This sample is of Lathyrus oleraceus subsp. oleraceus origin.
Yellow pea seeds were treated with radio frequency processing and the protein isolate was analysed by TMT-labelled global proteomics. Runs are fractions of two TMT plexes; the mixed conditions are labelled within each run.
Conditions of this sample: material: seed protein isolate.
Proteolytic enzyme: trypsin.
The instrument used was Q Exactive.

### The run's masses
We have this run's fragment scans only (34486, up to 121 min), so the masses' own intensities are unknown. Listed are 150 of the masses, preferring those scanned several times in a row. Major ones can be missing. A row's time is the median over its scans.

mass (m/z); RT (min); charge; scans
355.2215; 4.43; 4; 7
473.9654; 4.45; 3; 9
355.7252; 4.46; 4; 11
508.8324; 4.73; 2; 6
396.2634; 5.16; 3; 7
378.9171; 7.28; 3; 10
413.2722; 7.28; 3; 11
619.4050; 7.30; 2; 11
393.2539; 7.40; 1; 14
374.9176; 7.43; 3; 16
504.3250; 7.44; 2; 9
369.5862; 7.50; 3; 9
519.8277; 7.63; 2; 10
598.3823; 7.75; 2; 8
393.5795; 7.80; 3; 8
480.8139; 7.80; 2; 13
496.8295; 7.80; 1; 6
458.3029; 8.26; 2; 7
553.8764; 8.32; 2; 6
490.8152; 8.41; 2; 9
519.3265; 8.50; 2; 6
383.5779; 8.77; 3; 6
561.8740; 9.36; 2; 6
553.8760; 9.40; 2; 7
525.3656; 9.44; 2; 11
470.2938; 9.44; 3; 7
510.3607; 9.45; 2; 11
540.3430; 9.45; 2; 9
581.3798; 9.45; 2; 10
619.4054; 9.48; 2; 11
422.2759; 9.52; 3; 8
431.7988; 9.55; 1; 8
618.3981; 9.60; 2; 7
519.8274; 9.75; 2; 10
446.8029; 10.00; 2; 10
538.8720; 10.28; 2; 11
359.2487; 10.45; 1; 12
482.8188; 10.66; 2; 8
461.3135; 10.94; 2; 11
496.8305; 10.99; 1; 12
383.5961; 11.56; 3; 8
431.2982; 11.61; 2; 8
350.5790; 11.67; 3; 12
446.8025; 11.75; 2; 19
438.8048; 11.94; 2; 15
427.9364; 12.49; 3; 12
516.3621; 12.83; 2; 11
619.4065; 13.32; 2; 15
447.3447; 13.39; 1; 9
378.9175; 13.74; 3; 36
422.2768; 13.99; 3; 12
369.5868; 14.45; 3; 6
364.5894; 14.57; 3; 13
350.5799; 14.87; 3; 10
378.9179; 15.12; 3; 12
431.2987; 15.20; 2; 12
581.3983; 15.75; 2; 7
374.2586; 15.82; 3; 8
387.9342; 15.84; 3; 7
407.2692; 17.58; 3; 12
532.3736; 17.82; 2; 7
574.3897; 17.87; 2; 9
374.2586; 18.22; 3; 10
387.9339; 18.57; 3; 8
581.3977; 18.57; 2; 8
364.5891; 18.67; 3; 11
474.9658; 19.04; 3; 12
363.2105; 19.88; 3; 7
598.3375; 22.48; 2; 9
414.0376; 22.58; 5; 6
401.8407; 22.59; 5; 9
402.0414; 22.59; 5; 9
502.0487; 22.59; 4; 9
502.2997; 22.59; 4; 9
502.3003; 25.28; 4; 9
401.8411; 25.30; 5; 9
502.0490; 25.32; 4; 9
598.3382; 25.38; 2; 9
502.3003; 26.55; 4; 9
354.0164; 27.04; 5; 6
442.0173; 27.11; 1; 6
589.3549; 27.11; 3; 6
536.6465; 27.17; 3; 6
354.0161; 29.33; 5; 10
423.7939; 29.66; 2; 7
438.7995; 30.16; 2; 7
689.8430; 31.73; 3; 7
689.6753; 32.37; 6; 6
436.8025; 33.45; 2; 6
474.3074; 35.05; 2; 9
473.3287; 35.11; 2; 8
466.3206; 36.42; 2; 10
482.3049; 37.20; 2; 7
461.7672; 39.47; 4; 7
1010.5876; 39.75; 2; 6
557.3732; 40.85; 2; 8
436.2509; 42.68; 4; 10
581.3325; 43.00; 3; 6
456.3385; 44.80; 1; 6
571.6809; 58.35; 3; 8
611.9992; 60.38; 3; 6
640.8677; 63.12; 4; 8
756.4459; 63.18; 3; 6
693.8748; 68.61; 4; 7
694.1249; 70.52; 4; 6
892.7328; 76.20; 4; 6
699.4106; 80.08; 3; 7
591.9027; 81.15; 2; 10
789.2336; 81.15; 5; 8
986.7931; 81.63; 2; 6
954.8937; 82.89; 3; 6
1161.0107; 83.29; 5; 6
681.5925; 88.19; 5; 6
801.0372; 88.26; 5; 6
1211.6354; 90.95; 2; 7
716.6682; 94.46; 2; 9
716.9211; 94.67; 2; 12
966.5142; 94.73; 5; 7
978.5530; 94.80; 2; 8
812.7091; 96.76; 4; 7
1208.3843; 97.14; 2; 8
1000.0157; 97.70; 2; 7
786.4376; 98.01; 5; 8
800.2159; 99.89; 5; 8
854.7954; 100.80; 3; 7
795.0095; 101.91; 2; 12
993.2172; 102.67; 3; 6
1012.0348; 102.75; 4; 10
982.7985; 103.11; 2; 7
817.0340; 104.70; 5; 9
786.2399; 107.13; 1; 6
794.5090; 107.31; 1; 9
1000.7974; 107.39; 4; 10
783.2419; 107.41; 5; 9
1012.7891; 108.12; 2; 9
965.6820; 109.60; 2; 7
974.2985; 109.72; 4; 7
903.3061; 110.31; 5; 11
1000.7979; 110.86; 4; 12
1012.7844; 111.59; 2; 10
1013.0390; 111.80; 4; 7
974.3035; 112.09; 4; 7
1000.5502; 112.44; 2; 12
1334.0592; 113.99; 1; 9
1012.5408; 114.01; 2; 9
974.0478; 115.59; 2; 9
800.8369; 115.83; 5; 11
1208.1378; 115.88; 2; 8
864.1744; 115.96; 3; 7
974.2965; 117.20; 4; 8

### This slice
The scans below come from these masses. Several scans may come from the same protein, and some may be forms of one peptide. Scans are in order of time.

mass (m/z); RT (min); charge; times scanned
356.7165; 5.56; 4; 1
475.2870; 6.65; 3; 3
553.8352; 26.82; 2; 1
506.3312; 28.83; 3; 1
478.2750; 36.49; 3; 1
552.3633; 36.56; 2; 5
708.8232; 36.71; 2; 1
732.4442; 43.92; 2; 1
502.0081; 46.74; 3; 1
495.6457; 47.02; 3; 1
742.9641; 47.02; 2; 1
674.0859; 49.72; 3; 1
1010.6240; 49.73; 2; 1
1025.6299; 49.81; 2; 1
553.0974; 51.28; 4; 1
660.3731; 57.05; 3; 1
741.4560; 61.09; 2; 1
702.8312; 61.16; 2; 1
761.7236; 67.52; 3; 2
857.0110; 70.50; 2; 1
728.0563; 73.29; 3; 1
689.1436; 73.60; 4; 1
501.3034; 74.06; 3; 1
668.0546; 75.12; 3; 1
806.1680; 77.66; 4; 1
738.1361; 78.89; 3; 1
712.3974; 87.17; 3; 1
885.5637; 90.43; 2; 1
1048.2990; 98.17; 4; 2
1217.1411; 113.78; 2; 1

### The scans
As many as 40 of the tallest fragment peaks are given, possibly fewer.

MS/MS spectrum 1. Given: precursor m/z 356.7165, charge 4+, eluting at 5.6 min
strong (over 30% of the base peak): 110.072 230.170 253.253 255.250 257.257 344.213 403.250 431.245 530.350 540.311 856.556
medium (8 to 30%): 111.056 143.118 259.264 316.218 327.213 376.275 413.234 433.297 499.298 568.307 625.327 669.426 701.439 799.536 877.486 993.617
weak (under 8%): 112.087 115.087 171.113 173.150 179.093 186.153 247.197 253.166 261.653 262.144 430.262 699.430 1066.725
Fragment annotation: y1 (376.275), y2 (433.297), y3 (530.350), y5 (799.536), y6 (856.556), y7 (993.617), b1 (344.213), b2 (431.245), b3 (568.307), b4 (625.327), y4-NH3 (669.426), b2-H2O (413.234), b6-NH3 (877.486), a1 (316.218), a2 (403.250), a3 (540.311), GI-CO internal (143.118), GI internal (171.113), GIR internal (327.213), imm H (110.072), imm R-NH3 (112.087), tag ion (230.170)
ID: (tmt)-NSHGIRPGK(tmt) (0.90)
From: 60S ribosomal protein L4 (KIW84_061902, A0A9D4W4E5)

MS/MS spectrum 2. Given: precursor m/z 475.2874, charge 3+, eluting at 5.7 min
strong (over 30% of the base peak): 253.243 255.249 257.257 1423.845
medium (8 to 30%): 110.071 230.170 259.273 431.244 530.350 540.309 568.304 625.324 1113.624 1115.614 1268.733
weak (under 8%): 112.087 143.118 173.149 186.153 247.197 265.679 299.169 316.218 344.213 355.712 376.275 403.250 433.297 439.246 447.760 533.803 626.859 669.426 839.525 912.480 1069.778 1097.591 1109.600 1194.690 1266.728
Same neutral mass as scan 1, at another charge and at about the same time. Shared peaks include scan 1's b1, b2, b3, b4, y1, y2 and y3.
Fragment annotation: y1 (376.275), y2 (433.297), y3 (530.350), y3 2+ (265.679), b1 (344.213), b2 (431.244), b3 (568.304), b4 (625.324), b6 2+ (447.760), y4-NH3 (669.426), y6-NH3 (839.525), b6-NH3 2+ (439.246), a1 (316.218), a2 (403.250), a3 (540.309), prec (1423.845), imm H (110.071), imm R-NH3 (112.087), tag ion (230.170)
ID: (tmt)-NSHGIRPGK(tmt) (0.99)
From: 60S ribosomal protein L4 (KIW84_061902, A0A9D4W4E5)

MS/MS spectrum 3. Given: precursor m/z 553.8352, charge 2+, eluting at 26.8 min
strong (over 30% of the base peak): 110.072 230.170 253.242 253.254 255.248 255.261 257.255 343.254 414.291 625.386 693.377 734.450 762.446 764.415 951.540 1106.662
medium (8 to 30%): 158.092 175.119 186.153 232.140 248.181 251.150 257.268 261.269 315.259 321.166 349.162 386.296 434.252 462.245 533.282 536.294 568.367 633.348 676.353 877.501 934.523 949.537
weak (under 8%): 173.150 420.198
Fragment annotation: y1 (175.119), y2 (232.140), y7 (693.377), y8 (764.415), b1 (343.254), b2 (414.291), b4 (568.367), b5 (625.386), b6 (762.446), y1-NH3 (158.092), y7-NH3 (676.353), a1 (315.259), a2 (386.296), a6 (734.450), prec (1106.662), PGGH internal (349.162), PGGHL internal (462.245), imm H (110.072), tag ion (230.170)
ID: (tmt)-LAPGGHLGR (0.99)
From: 60S ribosomal protein L4 (KIW84_061902, A0A9D4W4E5)

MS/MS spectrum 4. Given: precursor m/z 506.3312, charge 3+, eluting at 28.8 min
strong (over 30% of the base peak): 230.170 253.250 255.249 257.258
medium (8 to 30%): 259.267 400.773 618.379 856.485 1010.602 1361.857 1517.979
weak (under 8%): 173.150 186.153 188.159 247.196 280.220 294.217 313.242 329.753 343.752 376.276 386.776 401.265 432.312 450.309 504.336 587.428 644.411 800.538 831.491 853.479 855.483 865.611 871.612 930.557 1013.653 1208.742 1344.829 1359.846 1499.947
Fragment annotation: y1 (376.276), y2 (504.336), y3 (618.379), y5 (831.491), y6 (930.557), b1 (587.428), b1 2+ (294.217), b2 2+ (343.752), b3 (800.538), b3 2+ (400.773), b4 2+ (450.309), b5 (1013.653), tag ion (230.170)
ID: (tmt)-K(tmt)VNVNQK(tmt) (0.90)
From: 60S ribosomal protein L4 (KIW84_061902, A0A9D4W4E5)

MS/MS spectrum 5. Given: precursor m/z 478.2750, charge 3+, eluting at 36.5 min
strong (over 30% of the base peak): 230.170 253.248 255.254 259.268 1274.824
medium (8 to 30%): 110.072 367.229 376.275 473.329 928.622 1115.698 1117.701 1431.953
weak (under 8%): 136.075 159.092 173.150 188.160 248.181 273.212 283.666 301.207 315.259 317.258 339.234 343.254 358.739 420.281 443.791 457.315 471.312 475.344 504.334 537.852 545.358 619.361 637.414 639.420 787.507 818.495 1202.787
Fragment annotation: y1 (376.275), y2 (475.344), b1 (367.229), a1 (339.234), imm H (110.072), imm Y (136.075), imm W (159.092), tag ion (230.170)
ID: (tmt)-HWQNYVK(tmt) (0.90)
From: 60S ribosomal protein L13 (KIW84_060211, A0A9D4VZG3)

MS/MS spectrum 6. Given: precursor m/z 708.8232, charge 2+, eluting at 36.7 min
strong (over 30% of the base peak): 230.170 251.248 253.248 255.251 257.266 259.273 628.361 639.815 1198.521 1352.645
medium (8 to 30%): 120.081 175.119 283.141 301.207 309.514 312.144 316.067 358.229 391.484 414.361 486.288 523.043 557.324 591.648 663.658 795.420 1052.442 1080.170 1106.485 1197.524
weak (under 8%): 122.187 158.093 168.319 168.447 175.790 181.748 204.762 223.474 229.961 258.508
Fragment annotation: y1 (175.119), b1 (301.207), b2 (358.229), b3 (486.288), b4 (557.324), b5 (628.361), y1-NH3 (158.093), y10-CH4SO (1052.442), imm F (120.081), tag ion (230.170)
ID: [+229.1629]-AGQAAFGNM[+15.9949]C[+45.9877]R (0.90)
From: 60S ribosomal protein L4 (KIW84_061902, A0A9D4W4E5)

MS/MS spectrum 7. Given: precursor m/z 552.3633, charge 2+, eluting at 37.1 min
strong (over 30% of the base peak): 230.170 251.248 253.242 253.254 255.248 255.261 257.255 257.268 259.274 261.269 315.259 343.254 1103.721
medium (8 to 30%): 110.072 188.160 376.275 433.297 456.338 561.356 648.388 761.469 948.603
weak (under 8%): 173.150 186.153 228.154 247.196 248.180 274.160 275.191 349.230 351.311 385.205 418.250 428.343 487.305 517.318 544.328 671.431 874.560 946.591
Fragment annotation: y1 (376.275), y2 (433.297), y6 (761.469), b1 (343.254), b3 (487.305), b5 (671.431), a1 (315.259), prec (1103.721), tag ion (230.170)
ID: (tmt)-IGSALGK(tmt) (0.40)

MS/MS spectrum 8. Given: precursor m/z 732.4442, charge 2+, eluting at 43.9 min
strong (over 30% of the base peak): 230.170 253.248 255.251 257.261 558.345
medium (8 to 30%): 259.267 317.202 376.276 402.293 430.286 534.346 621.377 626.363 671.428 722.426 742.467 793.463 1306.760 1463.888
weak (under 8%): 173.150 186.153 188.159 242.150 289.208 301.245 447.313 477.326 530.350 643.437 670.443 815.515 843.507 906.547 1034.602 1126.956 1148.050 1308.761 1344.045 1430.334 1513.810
Fragment annotation: y1 (376.276), y2 (477.326), y3 (534.346), y4 (621.377), y5 (722.426), y6 (793.463), y7 (906.547), y8 (1034.602), b1 (317.202), b2 (430.286), b3 (558.345), b4 (671.428), b5 (742.467), b6 (843.507), a1 (289.208), a2 (402.293), a3 (530.350), a4 (643.437), a6 (815.515), prec (1463.888), tag ion (230.170)
ID: (tmt)-SLQLATSGTK(tmt) (0.99)
From: Uncharacterized protein (KIW84_030684, A0A9D4XR52)

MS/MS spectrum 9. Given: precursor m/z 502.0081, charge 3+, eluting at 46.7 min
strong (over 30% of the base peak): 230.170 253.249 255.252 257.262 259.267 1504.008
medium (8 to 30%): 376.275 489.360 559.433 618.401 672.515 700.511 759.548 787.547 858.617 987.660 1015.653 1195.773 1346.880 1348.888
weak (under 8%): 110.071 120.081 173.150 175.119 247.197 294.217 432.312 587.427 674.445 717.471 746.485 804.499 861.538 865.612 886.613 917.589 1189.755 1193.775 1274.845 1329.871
Fragment annotation: y1 (376.275), y2 (489.360), y3 (618.401), y4 (717.471), y5 (804.499), y6 (917.589), b1 (587.427), b1 2+ (294.217), b2 (700.511), b3 (787.547), b4 (886.613), b5 (1015.653), a1 (559.433), a2 (672.515), a3 (759.548), a4 (858.617), a5 (987.660), prec (1504.008), tag ion (230.170)
ID: (tmt)-K(tmt)LSVELK(tmt) (0.99)
From: dihydropyrimidine dehydrogenase (NADP(+)) (KIW84_010769, A0A9D4YPW3)

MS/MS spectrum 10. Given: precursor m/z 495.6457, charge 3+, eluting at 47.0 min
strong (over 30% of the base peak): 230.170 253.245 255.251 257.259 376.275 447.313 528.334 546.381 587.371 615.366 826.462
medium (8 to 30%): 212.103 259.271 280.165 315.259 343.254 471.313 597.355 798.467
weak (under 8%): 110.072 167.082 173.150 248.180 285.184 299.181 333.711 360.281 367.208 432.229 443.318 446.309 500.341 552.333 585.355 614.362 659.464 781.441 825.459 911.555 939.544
Fragment annotation: y1 (376.275), y2 (447.313), y3 (546.381), y4 (659.464), b1 (343.254), b2 (471.313), b3 (528.334), b4 (615.366), b6 (826.462), b7 (939.544), b4-H2O (597.355), a1 (315.259), a2 (443.318), a3 (500.341), a4 (587.371), a6 (798.467), a7 (911.555), PN internal (212.103), tag ion (230.170)
ID: (tmt)-IQGSPNIVAK(tmt) (0.99)
From: Nuclear transport factor 2A (KIW84_071952, A0A9D4VLY8)

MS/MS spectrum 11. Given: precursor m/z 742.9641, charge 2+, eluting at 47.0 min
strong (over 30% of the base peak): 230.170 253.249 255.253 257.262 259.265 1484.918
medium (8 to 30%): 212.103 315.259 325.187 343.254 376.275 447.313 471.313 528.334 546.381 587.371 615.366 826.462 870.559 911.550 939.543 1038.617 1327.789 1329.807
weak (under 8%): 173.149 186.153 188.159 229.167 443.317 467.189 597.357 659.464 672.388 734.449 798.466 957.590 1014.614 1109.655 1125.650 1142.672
Same neutral mass as scan 10, in a different charge state and at about the same time. Shared peaks include scan 10's b3, b4, b6, b7, y1, y2, y3 and y4.
Fragment annotation: y1 (376.275), y2 (447.313), y3 (546.381), y4 (659.464), y6 (870.559), y7 (957.590), y8 (1014.614), y9 (1142.672), b1 (343.254), b2 (471.313), b3 (528.334), b4 (615.366), b6 (826.462), b7 (939.543), b8 (1038.617), b9 (1109.655), y9-NH3 (1125.650), b4-H2O (597.357), a1 (315.259), a2 (443.317), a4 (587.371), a6 (798.466), a7 (911.550), prec-NH3 2+ (734.449), prec (1484.918), PNI internal (325.187), tag ion (230.170)
ID: (tmt)-IQGSPNIVAK(tmt) (0.99)
From: Nuclear transport factor 2A (KIW84_071952, A0A9D4VLY8)

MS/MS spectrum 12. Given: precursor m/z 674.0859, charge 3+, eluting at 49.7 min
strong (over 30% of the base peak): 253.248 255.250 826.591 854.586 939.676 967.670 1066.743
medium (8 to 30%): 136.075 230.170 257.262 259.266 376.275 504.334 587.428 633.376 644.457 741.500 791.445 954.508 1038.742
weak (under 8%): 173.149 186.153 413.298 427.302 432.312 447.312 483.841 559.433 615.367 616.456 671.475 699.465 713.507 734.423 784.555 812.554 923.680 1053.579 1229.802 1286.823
Fragment annotation: y1 (376.275), y2 (447.312), y3 (504.334), y4 (633.376), y5 (734.423), y6 (791.445), y7 (954.508), y8 (1053.579), b1 (587.428), b3 (741.500), b4 (854.586), b5 (967.670), b6 (1066.743), b7 (1229.802), b8 (1286.823), y4-H2O (615.367), a1 (559.433), a2 (616.456), a3 (713.507), a4 (826.591), a5 (939.676), a6 (1038.742), imm Y (136.075), tag ion (230.170)
ID: (tmt)-K(tmt)GPLIVYGTEGAK(tmt) (0.99)
From: 60S ribosomal protein L4 (KIW84_061902, A0A9D4W4E5)

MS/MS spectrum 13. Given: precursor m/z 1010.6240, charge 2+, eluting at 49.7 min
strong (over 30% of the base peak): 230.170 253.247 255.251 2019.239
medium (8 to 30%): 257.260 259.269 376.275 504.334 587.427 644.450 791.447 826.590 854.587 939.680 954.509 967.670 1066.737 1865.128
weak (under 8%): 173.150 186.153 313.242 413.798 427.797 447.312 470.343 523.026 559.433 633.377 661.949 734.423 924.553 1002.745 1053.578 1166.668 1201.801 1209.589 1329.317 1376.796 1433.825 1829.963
The same neutral mass as scan 12, at another charge and at about the same time. Shared peaks include that scan's y1, y2, y3, y4, y5, y6, y7 and y8.
Fragment annotation: y1 (376.275), y2 (447.312), y3 (504.334), y4 (633.377), y5 (734.423), y6 (791.447), y7 (954.509), y8 (1053.578), y9 (1166.668), y11 (1376.796), y12 (1433.825), b1 (587.427), b2 (644.450), b4 (854.587), b5 (967.670), b6 (1066.737), a1 (559.433), a4 (826.590), a5 (939.680), tag ion (230.170)
ID: (tmt)-K(tmt)GPLIVYGTEGAK(tmt) (0.99)
From: 60S ribosomal protein L4 (KIW84_061902, A0A9D4W4E5)

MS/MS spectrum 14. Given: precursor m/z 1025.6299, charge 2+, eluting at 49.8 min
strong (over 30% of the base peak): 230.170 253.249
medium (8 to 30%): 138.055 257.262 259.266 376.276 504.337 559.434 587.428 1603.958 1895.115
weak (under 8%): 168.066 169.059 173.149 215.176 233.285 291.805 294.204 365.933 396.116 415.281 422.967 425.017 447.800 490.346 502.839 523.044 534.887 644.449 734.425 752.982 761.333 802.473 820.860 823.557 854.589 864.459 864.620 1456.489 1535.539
Fragment annotation: y1 (376.276), y3 (504.337), y5 (734.425), b1 (587.428), b2 (644.449), b4 (854.589), b11 (1603.958), b11 2+ (802.473), a1 (559.434), tag ion (230.170)
ID: (tmt)-K(tmt)GPLIVYSTEGAK(tmt) (0.99)
From: a variant or close relative of 60S ribosomal protein L4 (KIW84_061902, A0A9D4W4E5)

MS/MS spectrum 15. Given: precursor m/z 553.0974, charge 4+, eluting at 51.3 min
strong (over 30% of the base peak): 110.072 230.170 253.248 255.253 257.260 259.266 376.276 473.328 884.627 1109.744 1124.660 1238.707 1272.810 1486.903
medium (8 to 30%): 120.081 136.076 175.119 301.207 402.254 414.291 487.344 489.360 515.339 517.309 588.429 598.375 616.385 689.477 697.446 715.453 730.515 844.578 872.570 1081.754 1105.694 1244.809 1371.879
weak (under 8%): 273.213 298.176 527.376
Fragment annotation: y1 (376.276), y2 (473.328), b1 (301.207), b2 (414.291), b3 (527.376), b4 (884.627), b6 (1109.744), b7 (1272.810), b8 (1371.879), b9 (1486.903), a1 (273.213), a6 (1081.754), a7 (1244.809), imm H (110.072), imm Y (136.076), tag ion (230.170)
ID: (tmt)-AIIK(tmt)PQYVDHIPK(tmt) (0.99)
From: ABC transporter E member 2 (KIW84_076911, A0A9D5A1X5)

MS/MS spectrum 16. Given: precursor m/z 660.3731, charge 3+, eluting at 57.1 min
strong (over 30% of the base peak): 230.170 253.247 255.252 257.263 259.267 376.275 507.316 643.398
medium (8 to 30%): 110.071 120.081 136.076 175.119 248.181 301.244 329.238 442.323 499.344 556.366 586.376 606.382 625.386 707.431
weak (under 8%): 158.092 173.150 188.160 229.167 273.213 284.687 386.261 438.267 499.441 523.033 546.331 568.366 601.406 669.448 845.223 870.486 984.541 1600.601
Fragment annotation: y1 (376.275), y2 (507.316), y3 (606.382), y4 (707.431), y6 (984.541), b1 (329.238), b2 (442.323), b3 (499.344), b4 (586.376), b5 (643.398), b4-H2O (568.366), b5-H2O (625.386), a1 (301.244), imm Y (136.076), tag ion (230.170)
ID: (tmt)-VIGSGPPGTNYTVMK(tmt) (0.99)
From: dihydropyrimidine dehydrogenase (NADP(+)) (KIW84_010769, A0A9D4YPW3)

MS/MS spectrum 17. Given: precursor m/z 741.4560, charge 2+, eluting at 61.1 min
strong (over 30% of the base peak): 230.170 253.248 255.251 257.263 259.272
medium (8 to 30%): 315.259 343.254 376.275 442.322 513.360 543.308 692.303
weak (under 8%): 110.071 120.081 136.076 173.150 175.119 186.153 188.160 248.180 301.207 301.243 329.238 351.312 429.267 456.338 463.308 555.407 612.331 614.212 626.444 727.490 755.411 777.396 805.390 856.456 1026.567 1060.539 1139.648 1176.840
Fragment annotation: y1 (376.275), y2 (463.308), y4 (755.411), y5 (856.456), y7 (1026.567), y8 (1139.648), b1 (343.254), b2 (456.338), b3 (513.360), b4 (626.444), b5 (727.490), a1 (315.259), imm Y (136.076), tag ion (230.170)
ID: (tmt)-LLGLTYESK(tmt) (0.90)
From: alpha,alpha-trehalose-phosphate synthase (UDP-forming) (KIW84_070252, A0A9D4VFK7)

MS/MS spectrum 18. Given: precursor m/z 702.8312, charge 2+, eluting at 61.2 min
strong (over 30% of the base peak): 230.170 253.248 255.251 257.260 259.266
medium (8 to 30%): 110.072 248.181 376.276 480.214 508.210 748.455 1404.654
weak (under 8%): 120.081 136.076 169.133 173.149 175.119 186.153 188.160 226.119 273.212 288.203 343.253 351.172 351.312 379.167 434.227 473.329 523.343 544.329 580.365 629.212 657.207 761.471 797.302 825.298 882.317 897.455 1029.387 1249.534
Fragment annotation: y1 (376.276), y2 (523.343), y3 (580.365), y5 (748.455), y6 (897.455), b1 (379.167), b2 (508.210), b3 (657.207), b5 (825.298), b6 (882.317), b7 (1029.387), a1 (351.172), a2 (480.214), a3 (629.212), a5 (797.302), prec (1404.654), PAG internal (226.119), imm F (120.081), tag ion (230.170)
ID: [+229.1629]-C[+45.9877]EC[+45.9877]PAGFK[+229.1629] (0.90)
From: Vacuolar-sorting receptor 1 (KIW84_065788, A0A9D4WDZ6)

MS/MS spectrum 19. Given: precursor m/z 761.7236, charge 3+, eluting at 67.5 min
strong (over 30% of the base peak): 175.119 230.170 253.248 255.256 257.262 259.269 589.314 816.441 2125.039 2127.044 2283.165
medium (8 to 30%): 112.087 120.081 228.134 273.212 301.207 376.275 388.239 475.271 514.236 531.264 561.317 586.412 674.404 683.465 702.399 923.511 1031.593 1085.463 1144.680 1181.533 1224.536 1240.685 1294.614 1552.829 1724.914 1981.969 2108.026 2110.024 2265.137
Fragment annotation: y1 (175.119), y4 (531.264), b1 (301.207), b2 (388.239), b3 (475.271), b4 (589.314), b5 (702.399), b13 (1552.829), y4-NH3 (514.236), a1 (273.212), a4 (561.317), a5 (674.404), prec (2283.165), imm R-NH3 (112.087), imm F (120.081), tag ion (230.170)
ID: (tmt)-ASSNLDLFGFGITAENNQR (0.40)

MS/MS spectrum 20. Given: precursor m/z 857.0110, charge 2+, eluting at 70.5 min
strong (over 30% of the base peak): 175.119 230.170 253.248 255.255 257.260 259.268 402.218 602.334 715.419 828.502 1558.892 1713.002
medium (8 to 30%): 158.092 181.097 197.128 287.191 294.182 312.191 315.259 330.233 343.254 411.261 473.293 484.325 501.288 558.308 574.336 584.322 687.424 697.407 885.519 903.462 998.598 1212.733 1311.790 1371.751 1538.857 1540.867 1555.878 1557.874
Fragment annotation: y1 (175.119), y5 (574.336), y8 (885.519), y9 (998.598), y11 (1212.733), y12 (1311.790), b1 (287.191), b2 (402.218), b3 (501.288), b4 (602.334), b5 (715.419), b6 (828.502), y1-NH3 (158.092), b4-H2O (584.322), b5-H2O (697.407), a3 (473.293), a5 (687.424), prec (1713.002), LPT-H2O internal (294.182), LPT internal (312.191), PTLV internal (411.261), tag ion (230.170)
ID: (tmt)-GDVTILPTLVVNSR (0.99)
From: Vacuolar-sorting receptor 1 (KIW84_065788, A0A9D4WDZ6)

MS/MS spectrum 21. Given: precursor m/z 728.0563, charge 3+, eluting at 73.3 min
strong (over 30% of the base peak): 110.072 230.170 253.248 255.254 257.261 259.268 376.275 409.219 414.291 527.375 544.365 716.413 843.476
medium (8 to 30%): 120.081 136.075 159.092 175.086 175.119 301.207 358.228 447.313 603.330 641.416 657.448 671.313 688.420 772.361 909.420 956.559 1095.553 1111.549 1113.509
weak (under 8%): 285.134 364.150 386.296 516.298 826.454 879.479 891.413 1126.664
Fragment annotation: y1 (175.119), y3 (409.219), y5 (671.313), y6 (772.361), y7 (909.420), y9 (1113.509), b1 (301.207), b2 (414.291), b3 (527.375), b4 (641.416), b6 (843.476), b7 (956.559), b9 (1126.664), y7-H2O (891.413), b6-NH3 (826.454), a2 (386.296), FH internal (285.134), TFD internal (364.150), imm H (110.072), imm F (120.081), imm Y (136.075), tag ion (230.170)
ID: (tmt)-ALLNSDLIGFHTFDYAR (0.98)
From: alpha,alpha-trehalose-phosphate synthase (UDP-forming) (KIW84_070252, A0A9D4VFK7)

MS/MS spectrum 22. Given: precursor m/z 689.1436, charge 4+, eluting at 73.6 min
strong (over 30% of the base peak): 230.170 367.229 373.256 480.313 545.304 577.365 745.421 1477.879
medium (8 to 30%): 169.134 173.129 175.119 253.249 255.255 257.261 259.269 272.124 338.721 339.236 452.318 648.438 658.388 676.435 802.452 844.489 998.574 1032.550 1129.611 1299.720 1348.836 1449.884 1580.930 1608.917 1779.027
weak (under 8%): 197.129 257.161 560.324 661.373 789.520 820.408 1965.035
Fragment annotation: y1 (175.119), y3 (373.256), y5 (545.304), y6 (658.388), y7 (745.421), y8 (844.489), y10 (1032.550), y16 (1965.035), b1 (367.229), b2 (480.313), b3 (577.365), b4 (676.435), b4 2+ (338.721), b5 (789.520), b8 (1348.836), b9 (1477.879), b10 (1608.917), b12 (1779.027), y2-NH3 (257.161), a1 (339.236), a2 (452.318), a4 (648.438), a9 (1449.884), a10 (1580.930), PV-CO internal (169.134), PV internal (197.129), GDV internal (272.124), SDK(tmt) internal (560.324), tag ion (230.170)
ID: (tmt)-HIPVISDK(tmt)EMLGMVSIGDVVR (0.99)
From: CBS domain-containing protein cbsx3 (KIW84_021576, A0A9D5B9J6)

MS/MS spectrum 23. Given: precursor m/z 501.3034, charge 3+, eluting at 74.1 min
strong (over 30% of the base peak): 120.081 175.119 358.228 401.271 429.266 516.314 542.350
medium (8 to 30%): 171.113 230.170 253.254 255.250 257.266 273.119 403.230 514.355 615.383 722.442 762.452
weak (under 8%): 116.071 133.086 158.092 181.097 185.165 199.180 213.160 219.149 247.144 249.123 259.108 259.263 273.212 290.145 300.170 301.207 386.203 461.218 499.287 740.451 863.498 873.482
Fragment annotation: y1 (175.119), y2 (290.145), y3 (403.230), y4 (516.314), y5 (615.383), y6 (762.452), y7 (863.498), b1 (301.207), b2 (358.228), b3 (429.266), b4 (542.350), b6 (740.451), y1-NH3 (158.092), y2-NH3 (273.119), y3-NH3 (386.203), y4-NH3 (499.287), b6-H2O (722.442), a1 (273.212), a3 (401.271), a4 (514.355), VL-CO internal (185.165), VL internal (213.160), FV-CO internal (219.149), FV internal (247.144), TF internal (249.123), imm F (120.081), tag ion (230.170)
ID: (tmt)-AGALPTFVLLDR (0.99)
From: Vacuolar-sorting receptor 1 (KIW84_065788, A0A9D4WDZ6)

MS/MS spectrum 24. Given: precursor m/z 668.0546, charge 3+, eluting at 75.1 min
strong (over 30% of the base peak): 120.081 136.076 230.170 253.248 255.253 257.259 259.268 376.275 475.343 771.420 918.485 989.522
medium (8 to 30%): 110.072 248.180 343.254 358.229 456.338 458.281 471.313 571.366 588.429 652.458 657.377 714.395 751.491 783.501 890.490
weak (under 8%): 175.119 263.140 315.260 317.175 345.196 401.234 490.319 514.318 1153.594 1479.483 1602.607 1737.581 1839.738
Fragment annotation: y1 (376.275), y2 (475.343), y3 (588.429), y4 (751.491), b1 (358.229), b2 (471.313), b4 (657.377), b5 (714.395), b6 (771.420), b7 (918.485), b8 (989.522), a7 (890.490), YV internal (263.140), imm F (120.081), imm Y (136.076), tag ion (230.170)
ID: (tmt)-QLGEGGFAYVYLVK(tmt) (0.99)
From: non-specific serine/threonine protein kinase (KIW84_041521, A0A9D4XAA1)

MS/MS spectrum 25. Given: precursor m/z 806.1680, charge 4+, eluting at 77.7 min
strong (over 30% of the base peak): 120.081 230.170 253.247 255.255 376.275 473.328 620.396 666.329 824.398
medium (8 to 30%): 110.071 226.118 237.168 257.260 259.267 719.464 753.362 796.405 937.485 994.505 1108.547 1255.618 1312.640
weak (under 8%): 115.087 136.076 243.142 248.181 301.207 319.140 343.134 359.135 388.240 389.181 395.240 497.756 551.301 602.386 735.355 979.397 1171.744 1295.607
Fragment annotation: y1 (376.275), y2 (473.328), y2 2+ (237.168), y3 (620.396), y4 (719.464), b2 (388.240), b3 (551.301), b4 (666.329), b5 (753.362), b6 (824.398), b7 (937.485), b8 (994.505), b9 (1108.547), b10 (1255.618), b11 (1312.640), y3-H2O (602.386), b5-H2O (735.355), b11-NH3 (1295.607), a6 (796.405), PQ internal (226.118), GNF internal (319.140), PQY internal (389.181), imm F (120.081), imm Y (136.076), tag ion (230.170)
ID: (tmt)-GTYDSAIGNFGIPQYGGSM(ox)AGNVVFPK(tmt) (0.99)
From: Vacuolar-sorting receptor 1 (KIW84_065788, A0A9D4WDZ6)

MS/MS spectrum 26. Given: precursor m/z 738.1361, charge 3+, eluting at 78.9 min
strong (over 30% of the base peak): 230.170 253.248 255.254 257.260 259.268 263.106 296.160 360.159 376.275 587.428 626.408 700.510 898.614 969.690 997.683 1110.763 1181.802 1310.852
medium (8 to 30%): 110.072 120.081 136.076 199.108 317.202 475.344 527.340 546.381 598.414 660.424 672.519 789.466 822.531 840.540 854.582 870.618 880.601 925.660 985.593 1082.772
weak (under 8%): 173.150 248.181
Fragment annotation: y1 (376.275), y2 (475.344), y3 (546.381), y4 (660.424), y5 (789.466), b1 (587.428), b2 (700.510), b4 (898.614), b5 (997.683), b6 (1110.763), b7 (1181.802), b8 (1310.852), b4-H2O (880.601), a2 (672.519), a4 (870.618), a5 (969.690), a6 (1082.772), tag ion (230.170)
ID: (tmt)-K(tmt)IPTVIAEIENAVK(tmt) (0.99)
From: Uncharacterized protein (KIW84_030684, A0A9D4XR52)

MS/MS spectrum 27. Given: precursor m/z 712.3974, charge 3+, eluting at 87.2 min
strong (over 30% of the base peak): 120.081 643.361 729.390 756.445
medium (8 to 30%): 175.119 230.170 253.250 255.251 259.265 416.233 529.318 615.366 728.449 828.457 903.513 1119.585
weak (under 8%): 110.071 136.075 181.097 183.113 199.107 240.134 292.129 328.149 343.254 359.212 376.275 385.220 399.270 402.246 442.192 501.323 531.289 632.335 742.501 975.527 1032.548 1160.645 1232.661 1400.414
Fragment annotation: y1 (175.119), y3 (402.246), y4 (531.289), y5 (632.335), y6 (729.390), y7 (828.457), y8 (975.527), y9 (1032.548), y10 (1119.585), y11 (1232.661), b1 (359.212), b2 (416.233), b3 (529.318), b4 (643.361), b5 (756.445), b6 (903.513), b9 (1160.645), y3-NH3 (385.220), a3 (501.323), a4 (615.366), a5 (728.449), PT-H2O internal (181.097), PT internal (199.107), SGF internal (292.129), PTE internal (328.149), PTEN internal (442.192), imm F (120.081), tag ion (230.170)
ID: (tmt)-EGINIFLSGFVPTENLR (0.99)
From: ABC transporter E member 2 (KIW84_076911, A0A9D5A1X5)

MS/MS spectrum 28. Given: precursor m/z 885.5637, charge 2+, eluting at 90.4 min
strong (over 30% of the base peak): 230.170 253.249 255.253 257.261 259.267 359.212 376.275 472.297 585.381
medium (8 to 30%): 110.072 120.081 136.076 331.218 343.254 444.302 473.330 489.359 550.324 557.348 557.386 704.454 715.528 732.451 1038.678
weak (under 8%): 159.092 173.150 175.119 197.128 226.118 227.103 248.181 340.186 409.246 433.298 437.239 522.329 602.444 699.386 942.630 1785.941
Fragment annotation: y1 (376.275), y2 (489.359), y3 (602.444), y4 (715.528), y7 (1038.678), b1 (359.212), b2 (472.297), b3 (585.381), b4 (732.451), a1 (331.218), a2 (444.302), a3 (557.386), a4 (704.454), PE internal (227.103), PEL internal (340.186), PPEL internal (437.239), PPELL internal (550.324), imm F (120.081), tag ion (230.170)
ID: (tmt)-ELIFPPELLLK(tmt) (0.99)
From: xanthine dehydrogenase (KIW84_057904, A0A9D4X7D8)

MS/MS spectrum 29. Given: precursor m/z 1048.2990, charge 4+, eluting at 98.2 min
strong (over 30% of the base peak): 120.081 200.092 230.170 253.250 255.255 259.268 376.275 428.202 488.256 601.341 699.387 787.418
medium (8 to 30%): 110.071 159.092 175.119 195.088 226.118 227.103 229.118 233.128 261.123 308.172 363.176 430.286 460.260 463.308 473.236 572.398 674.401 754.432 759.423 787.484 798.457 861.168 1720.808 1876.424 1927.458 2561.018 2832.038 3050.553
Fragment annotation: nothing assigned
ID: unassigned

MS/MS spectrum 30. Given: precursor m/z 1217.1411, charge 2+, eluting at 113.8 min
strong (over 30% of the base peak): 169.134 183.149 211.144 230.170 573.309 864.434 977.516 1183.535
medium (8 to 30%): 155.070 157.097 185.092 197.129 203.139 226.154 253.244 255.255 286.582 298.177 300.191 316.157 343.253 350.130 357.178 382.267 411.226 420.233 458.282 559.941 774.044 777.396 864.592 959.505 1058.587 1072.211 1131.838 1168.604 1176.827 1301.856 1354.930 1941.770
Fragment annotation: y2 (203.139), y3 (300.191), b1 (343.253), b2 (458.282), b3 (573.309), b5 (777.396), b6 (864.434), b7 (977.516), b9 (1183.535), b7-H2O (959.505), SPL internal (298.177), LDQ internal (357.178), tag ion (230.170)
ID: [+229.1629]-IDDFGSLC[+45.9877]GPVLDQVIVSPLA (0.90)
From: DUF642 domain-containing protein (KIW84_055842, A0A9D4WXS4)

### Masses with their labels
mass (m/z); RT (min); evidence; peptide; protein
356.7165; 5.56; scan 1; (tmt)-NSHGIRPGK(tmt); 60S ribosomal protein L4 (A0A9D4W4E5)
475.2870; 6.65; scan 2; (tmt)-NSHGIRPGK(tmt); 60S ribosomal protein L4 (A0A9D4W4E5)
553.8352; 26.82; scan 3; (tmt)-LAPGGHLGR; 60S ribosomal protein L4 (A0A9D4W4E5)
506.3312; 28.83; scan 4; (tmt)-K(tmt)VNVNQK(tmt); 60S ribosomal protein L4 (A0A9D4W4E5)
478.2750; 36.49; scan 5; (tmt)-HWQNYVK(tmt); 60S ribosomal protein L13 (A0A9D4VZG3)
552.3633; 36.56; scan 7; (tmt)-IGSALGK(tmt) (only a guess); -
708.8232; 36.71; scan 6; [+229.1629]-AGQAAFGNM[+15.9949]C[+45.9877]R; 60S ribosomal protein L4 (A0A9D4W4E5)
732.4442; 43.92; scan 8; (tmt)-SLQLATSGTK(tmt); Uncharacterized protein (A0A9D4XR52)
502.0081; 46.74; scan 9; (tmt)-K(tmt)LSVELK(tmt); dihydropyrimidine dehydrogenase (NADP(+)) (A0A9D4YPW3)
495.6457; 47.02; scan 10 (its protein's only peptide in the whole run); (tmt)-IQGSPNIVAK(tmt); Nuclear transport factor 2A (A0A9D4VLY8) (rests on one peptide)
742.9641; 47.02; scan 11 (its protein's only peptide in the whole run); (tmt)-IQGSPNIVAK(tmt); Nuclear transport factor 2A (A0A9D4VLY8) (rests on one peptide)
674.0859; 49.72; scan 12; (tmt)-K(tmt)GPLIVYGTEGAK(tmt); 60S ribosomal protein L4 (A0A9D4W4E5)
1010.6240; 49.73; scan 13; (tmt)-K(tmt)GPLIVYGTEGAK(tmt); 60S ribosomal protein L4 (A0A9D4W4E5)
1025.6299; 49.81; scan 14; (tmt)-K(tmt)GPLIVYSTEGAK(tmt); a variant or close relative of 60S ribosomal protein L4 (A0A9D4W4E5)
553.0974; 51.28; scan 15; (tmt)-AIIK(tmt)PQYVDHIPK(tmt); ABC transporter E member 2 (A0A9D5A1X5)
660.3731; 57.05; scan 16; (tmt)-VIGSGPPGTNYTVMK(tmt); dihydropyrimidine dehydrogenase (NADP(+)) (A0A9D4YPW3)
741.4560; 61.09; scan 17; (tmt)-LLGLTYESK(tmt); alpha,alpha-trehalose-phosphate synthase (UDP-forming) (A0A9D4VFK7)
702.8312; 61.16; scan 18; [+229.1629]-C[+45.9877]EC[+45.9877]PAGFK[+229.1629]; Vacuolar-sorting receptor 1 (A0A9D4WDZ6)
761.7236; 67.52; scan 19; (tmt)-ASSNLDLFGFGITAENNQR (only a guess); -
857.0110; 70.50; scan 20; (tmt)-GDVTILPTLVVNSR; Vacuolar-sorting receptor 1 (A0A9D4WDZ6)
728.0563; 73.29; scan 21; (tmt)-ALLNSDLIGFHTFDYAR; alpha,alpha-trehalose-phosphate synthase (UDP-forming) (A0A9D4VFK7)
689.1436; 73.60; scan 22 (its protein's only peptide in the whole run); (tmt)-HIPVISDK(tmt)EMLGMVSIGDVVR; CBS domain-containing protein cbsx3 (A0A9D5B9J6) (rests on one peptide)
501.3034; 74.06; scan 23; (tmt)-AGALPTFVLLDR; Vacuolar-sorting receptor 1 (A0A9D4WDZ6)
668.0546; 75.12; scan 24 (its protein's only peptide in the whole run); (tmt)-QLGEGGFAYVYLVK(tmt); non-specific serine/threonine protein kinase (A0A9D4XAA1) (rests on one peptide)
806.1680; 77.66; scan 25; (tmt)-GTYDSAIGNFGIPQYGGSM(ox)AGNVVFPK(tmt); Vacuolar-sorting receptor 1 (A0A9D4WDZ6)
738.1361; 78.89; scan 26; (tmt)-K(tmt)IPTVIAEIENAVK(tmt); Uncharacterized protein (A0A9D4XR52)
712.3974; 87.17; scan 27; (tmt)-EGINIFLSGFVPTENLR; ABC transporter E member 2 (A0A9D5A1X5)
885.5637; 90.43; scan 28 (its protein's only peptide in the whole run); (tmt)-ELIFPPELLLK(tmt); xanthine dehydrogenase (A0A9D4X7D8) (rests on one peptide)
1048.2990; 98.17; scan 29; not assigned; -
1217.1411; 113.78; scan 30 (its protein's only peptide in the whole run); [+229.1629]-IDDFGSLC[+45.9877]GPVLDQVIVSPLA; DUF642 domain-containing protein (A0A9D4WXS4) (rests on one peptide)

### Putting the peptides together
- Scans 1, 2, 3, 4, 6, 12, 13 and 14: 6 peptides of 60S ribosomal protein L4 (KIW84_061902, A0A9D4W4E5) or of its close relatives.
- Scans 8 and 26: 2 peptides of Uncharacterized protein (KIW84_030684, A0A9D4XR52). These scans cover residues 146-155 and 194-207 of its 372 residues.
- Scans 9 and 16: 2 peptides of dihydropyrimidine dehydrogenase (NADP(+)) (KIW84_010769, A0A9D4YPW3). These scans cover residues 64-78 and 352-358 of its 425 residues.
- Scans 15 and 27: 2 peptides of ABC transporter E member 2 (KIW84_076911, A0A9D5A1X5). These scans cover residues 166-178 and 307-323 of its 606 residues.
- Scans 17 and 21: 2 peptides of alpha,alpha-trehalose-phosphate synthase (UDP-forming) (KIW84_070252, A0A9D4VFK7). These scans cover residues 259-275 and 284-292 of its 856 residues.
- Scans 18, 20, 23 and 25: 4 peptides of Vacuolar-sorting receptor 1 (KIW84_065788, A0A9D4WDZ6). These scans cover residues 44-70, 90-101, 370-383 and 502-509 of its 630 residues.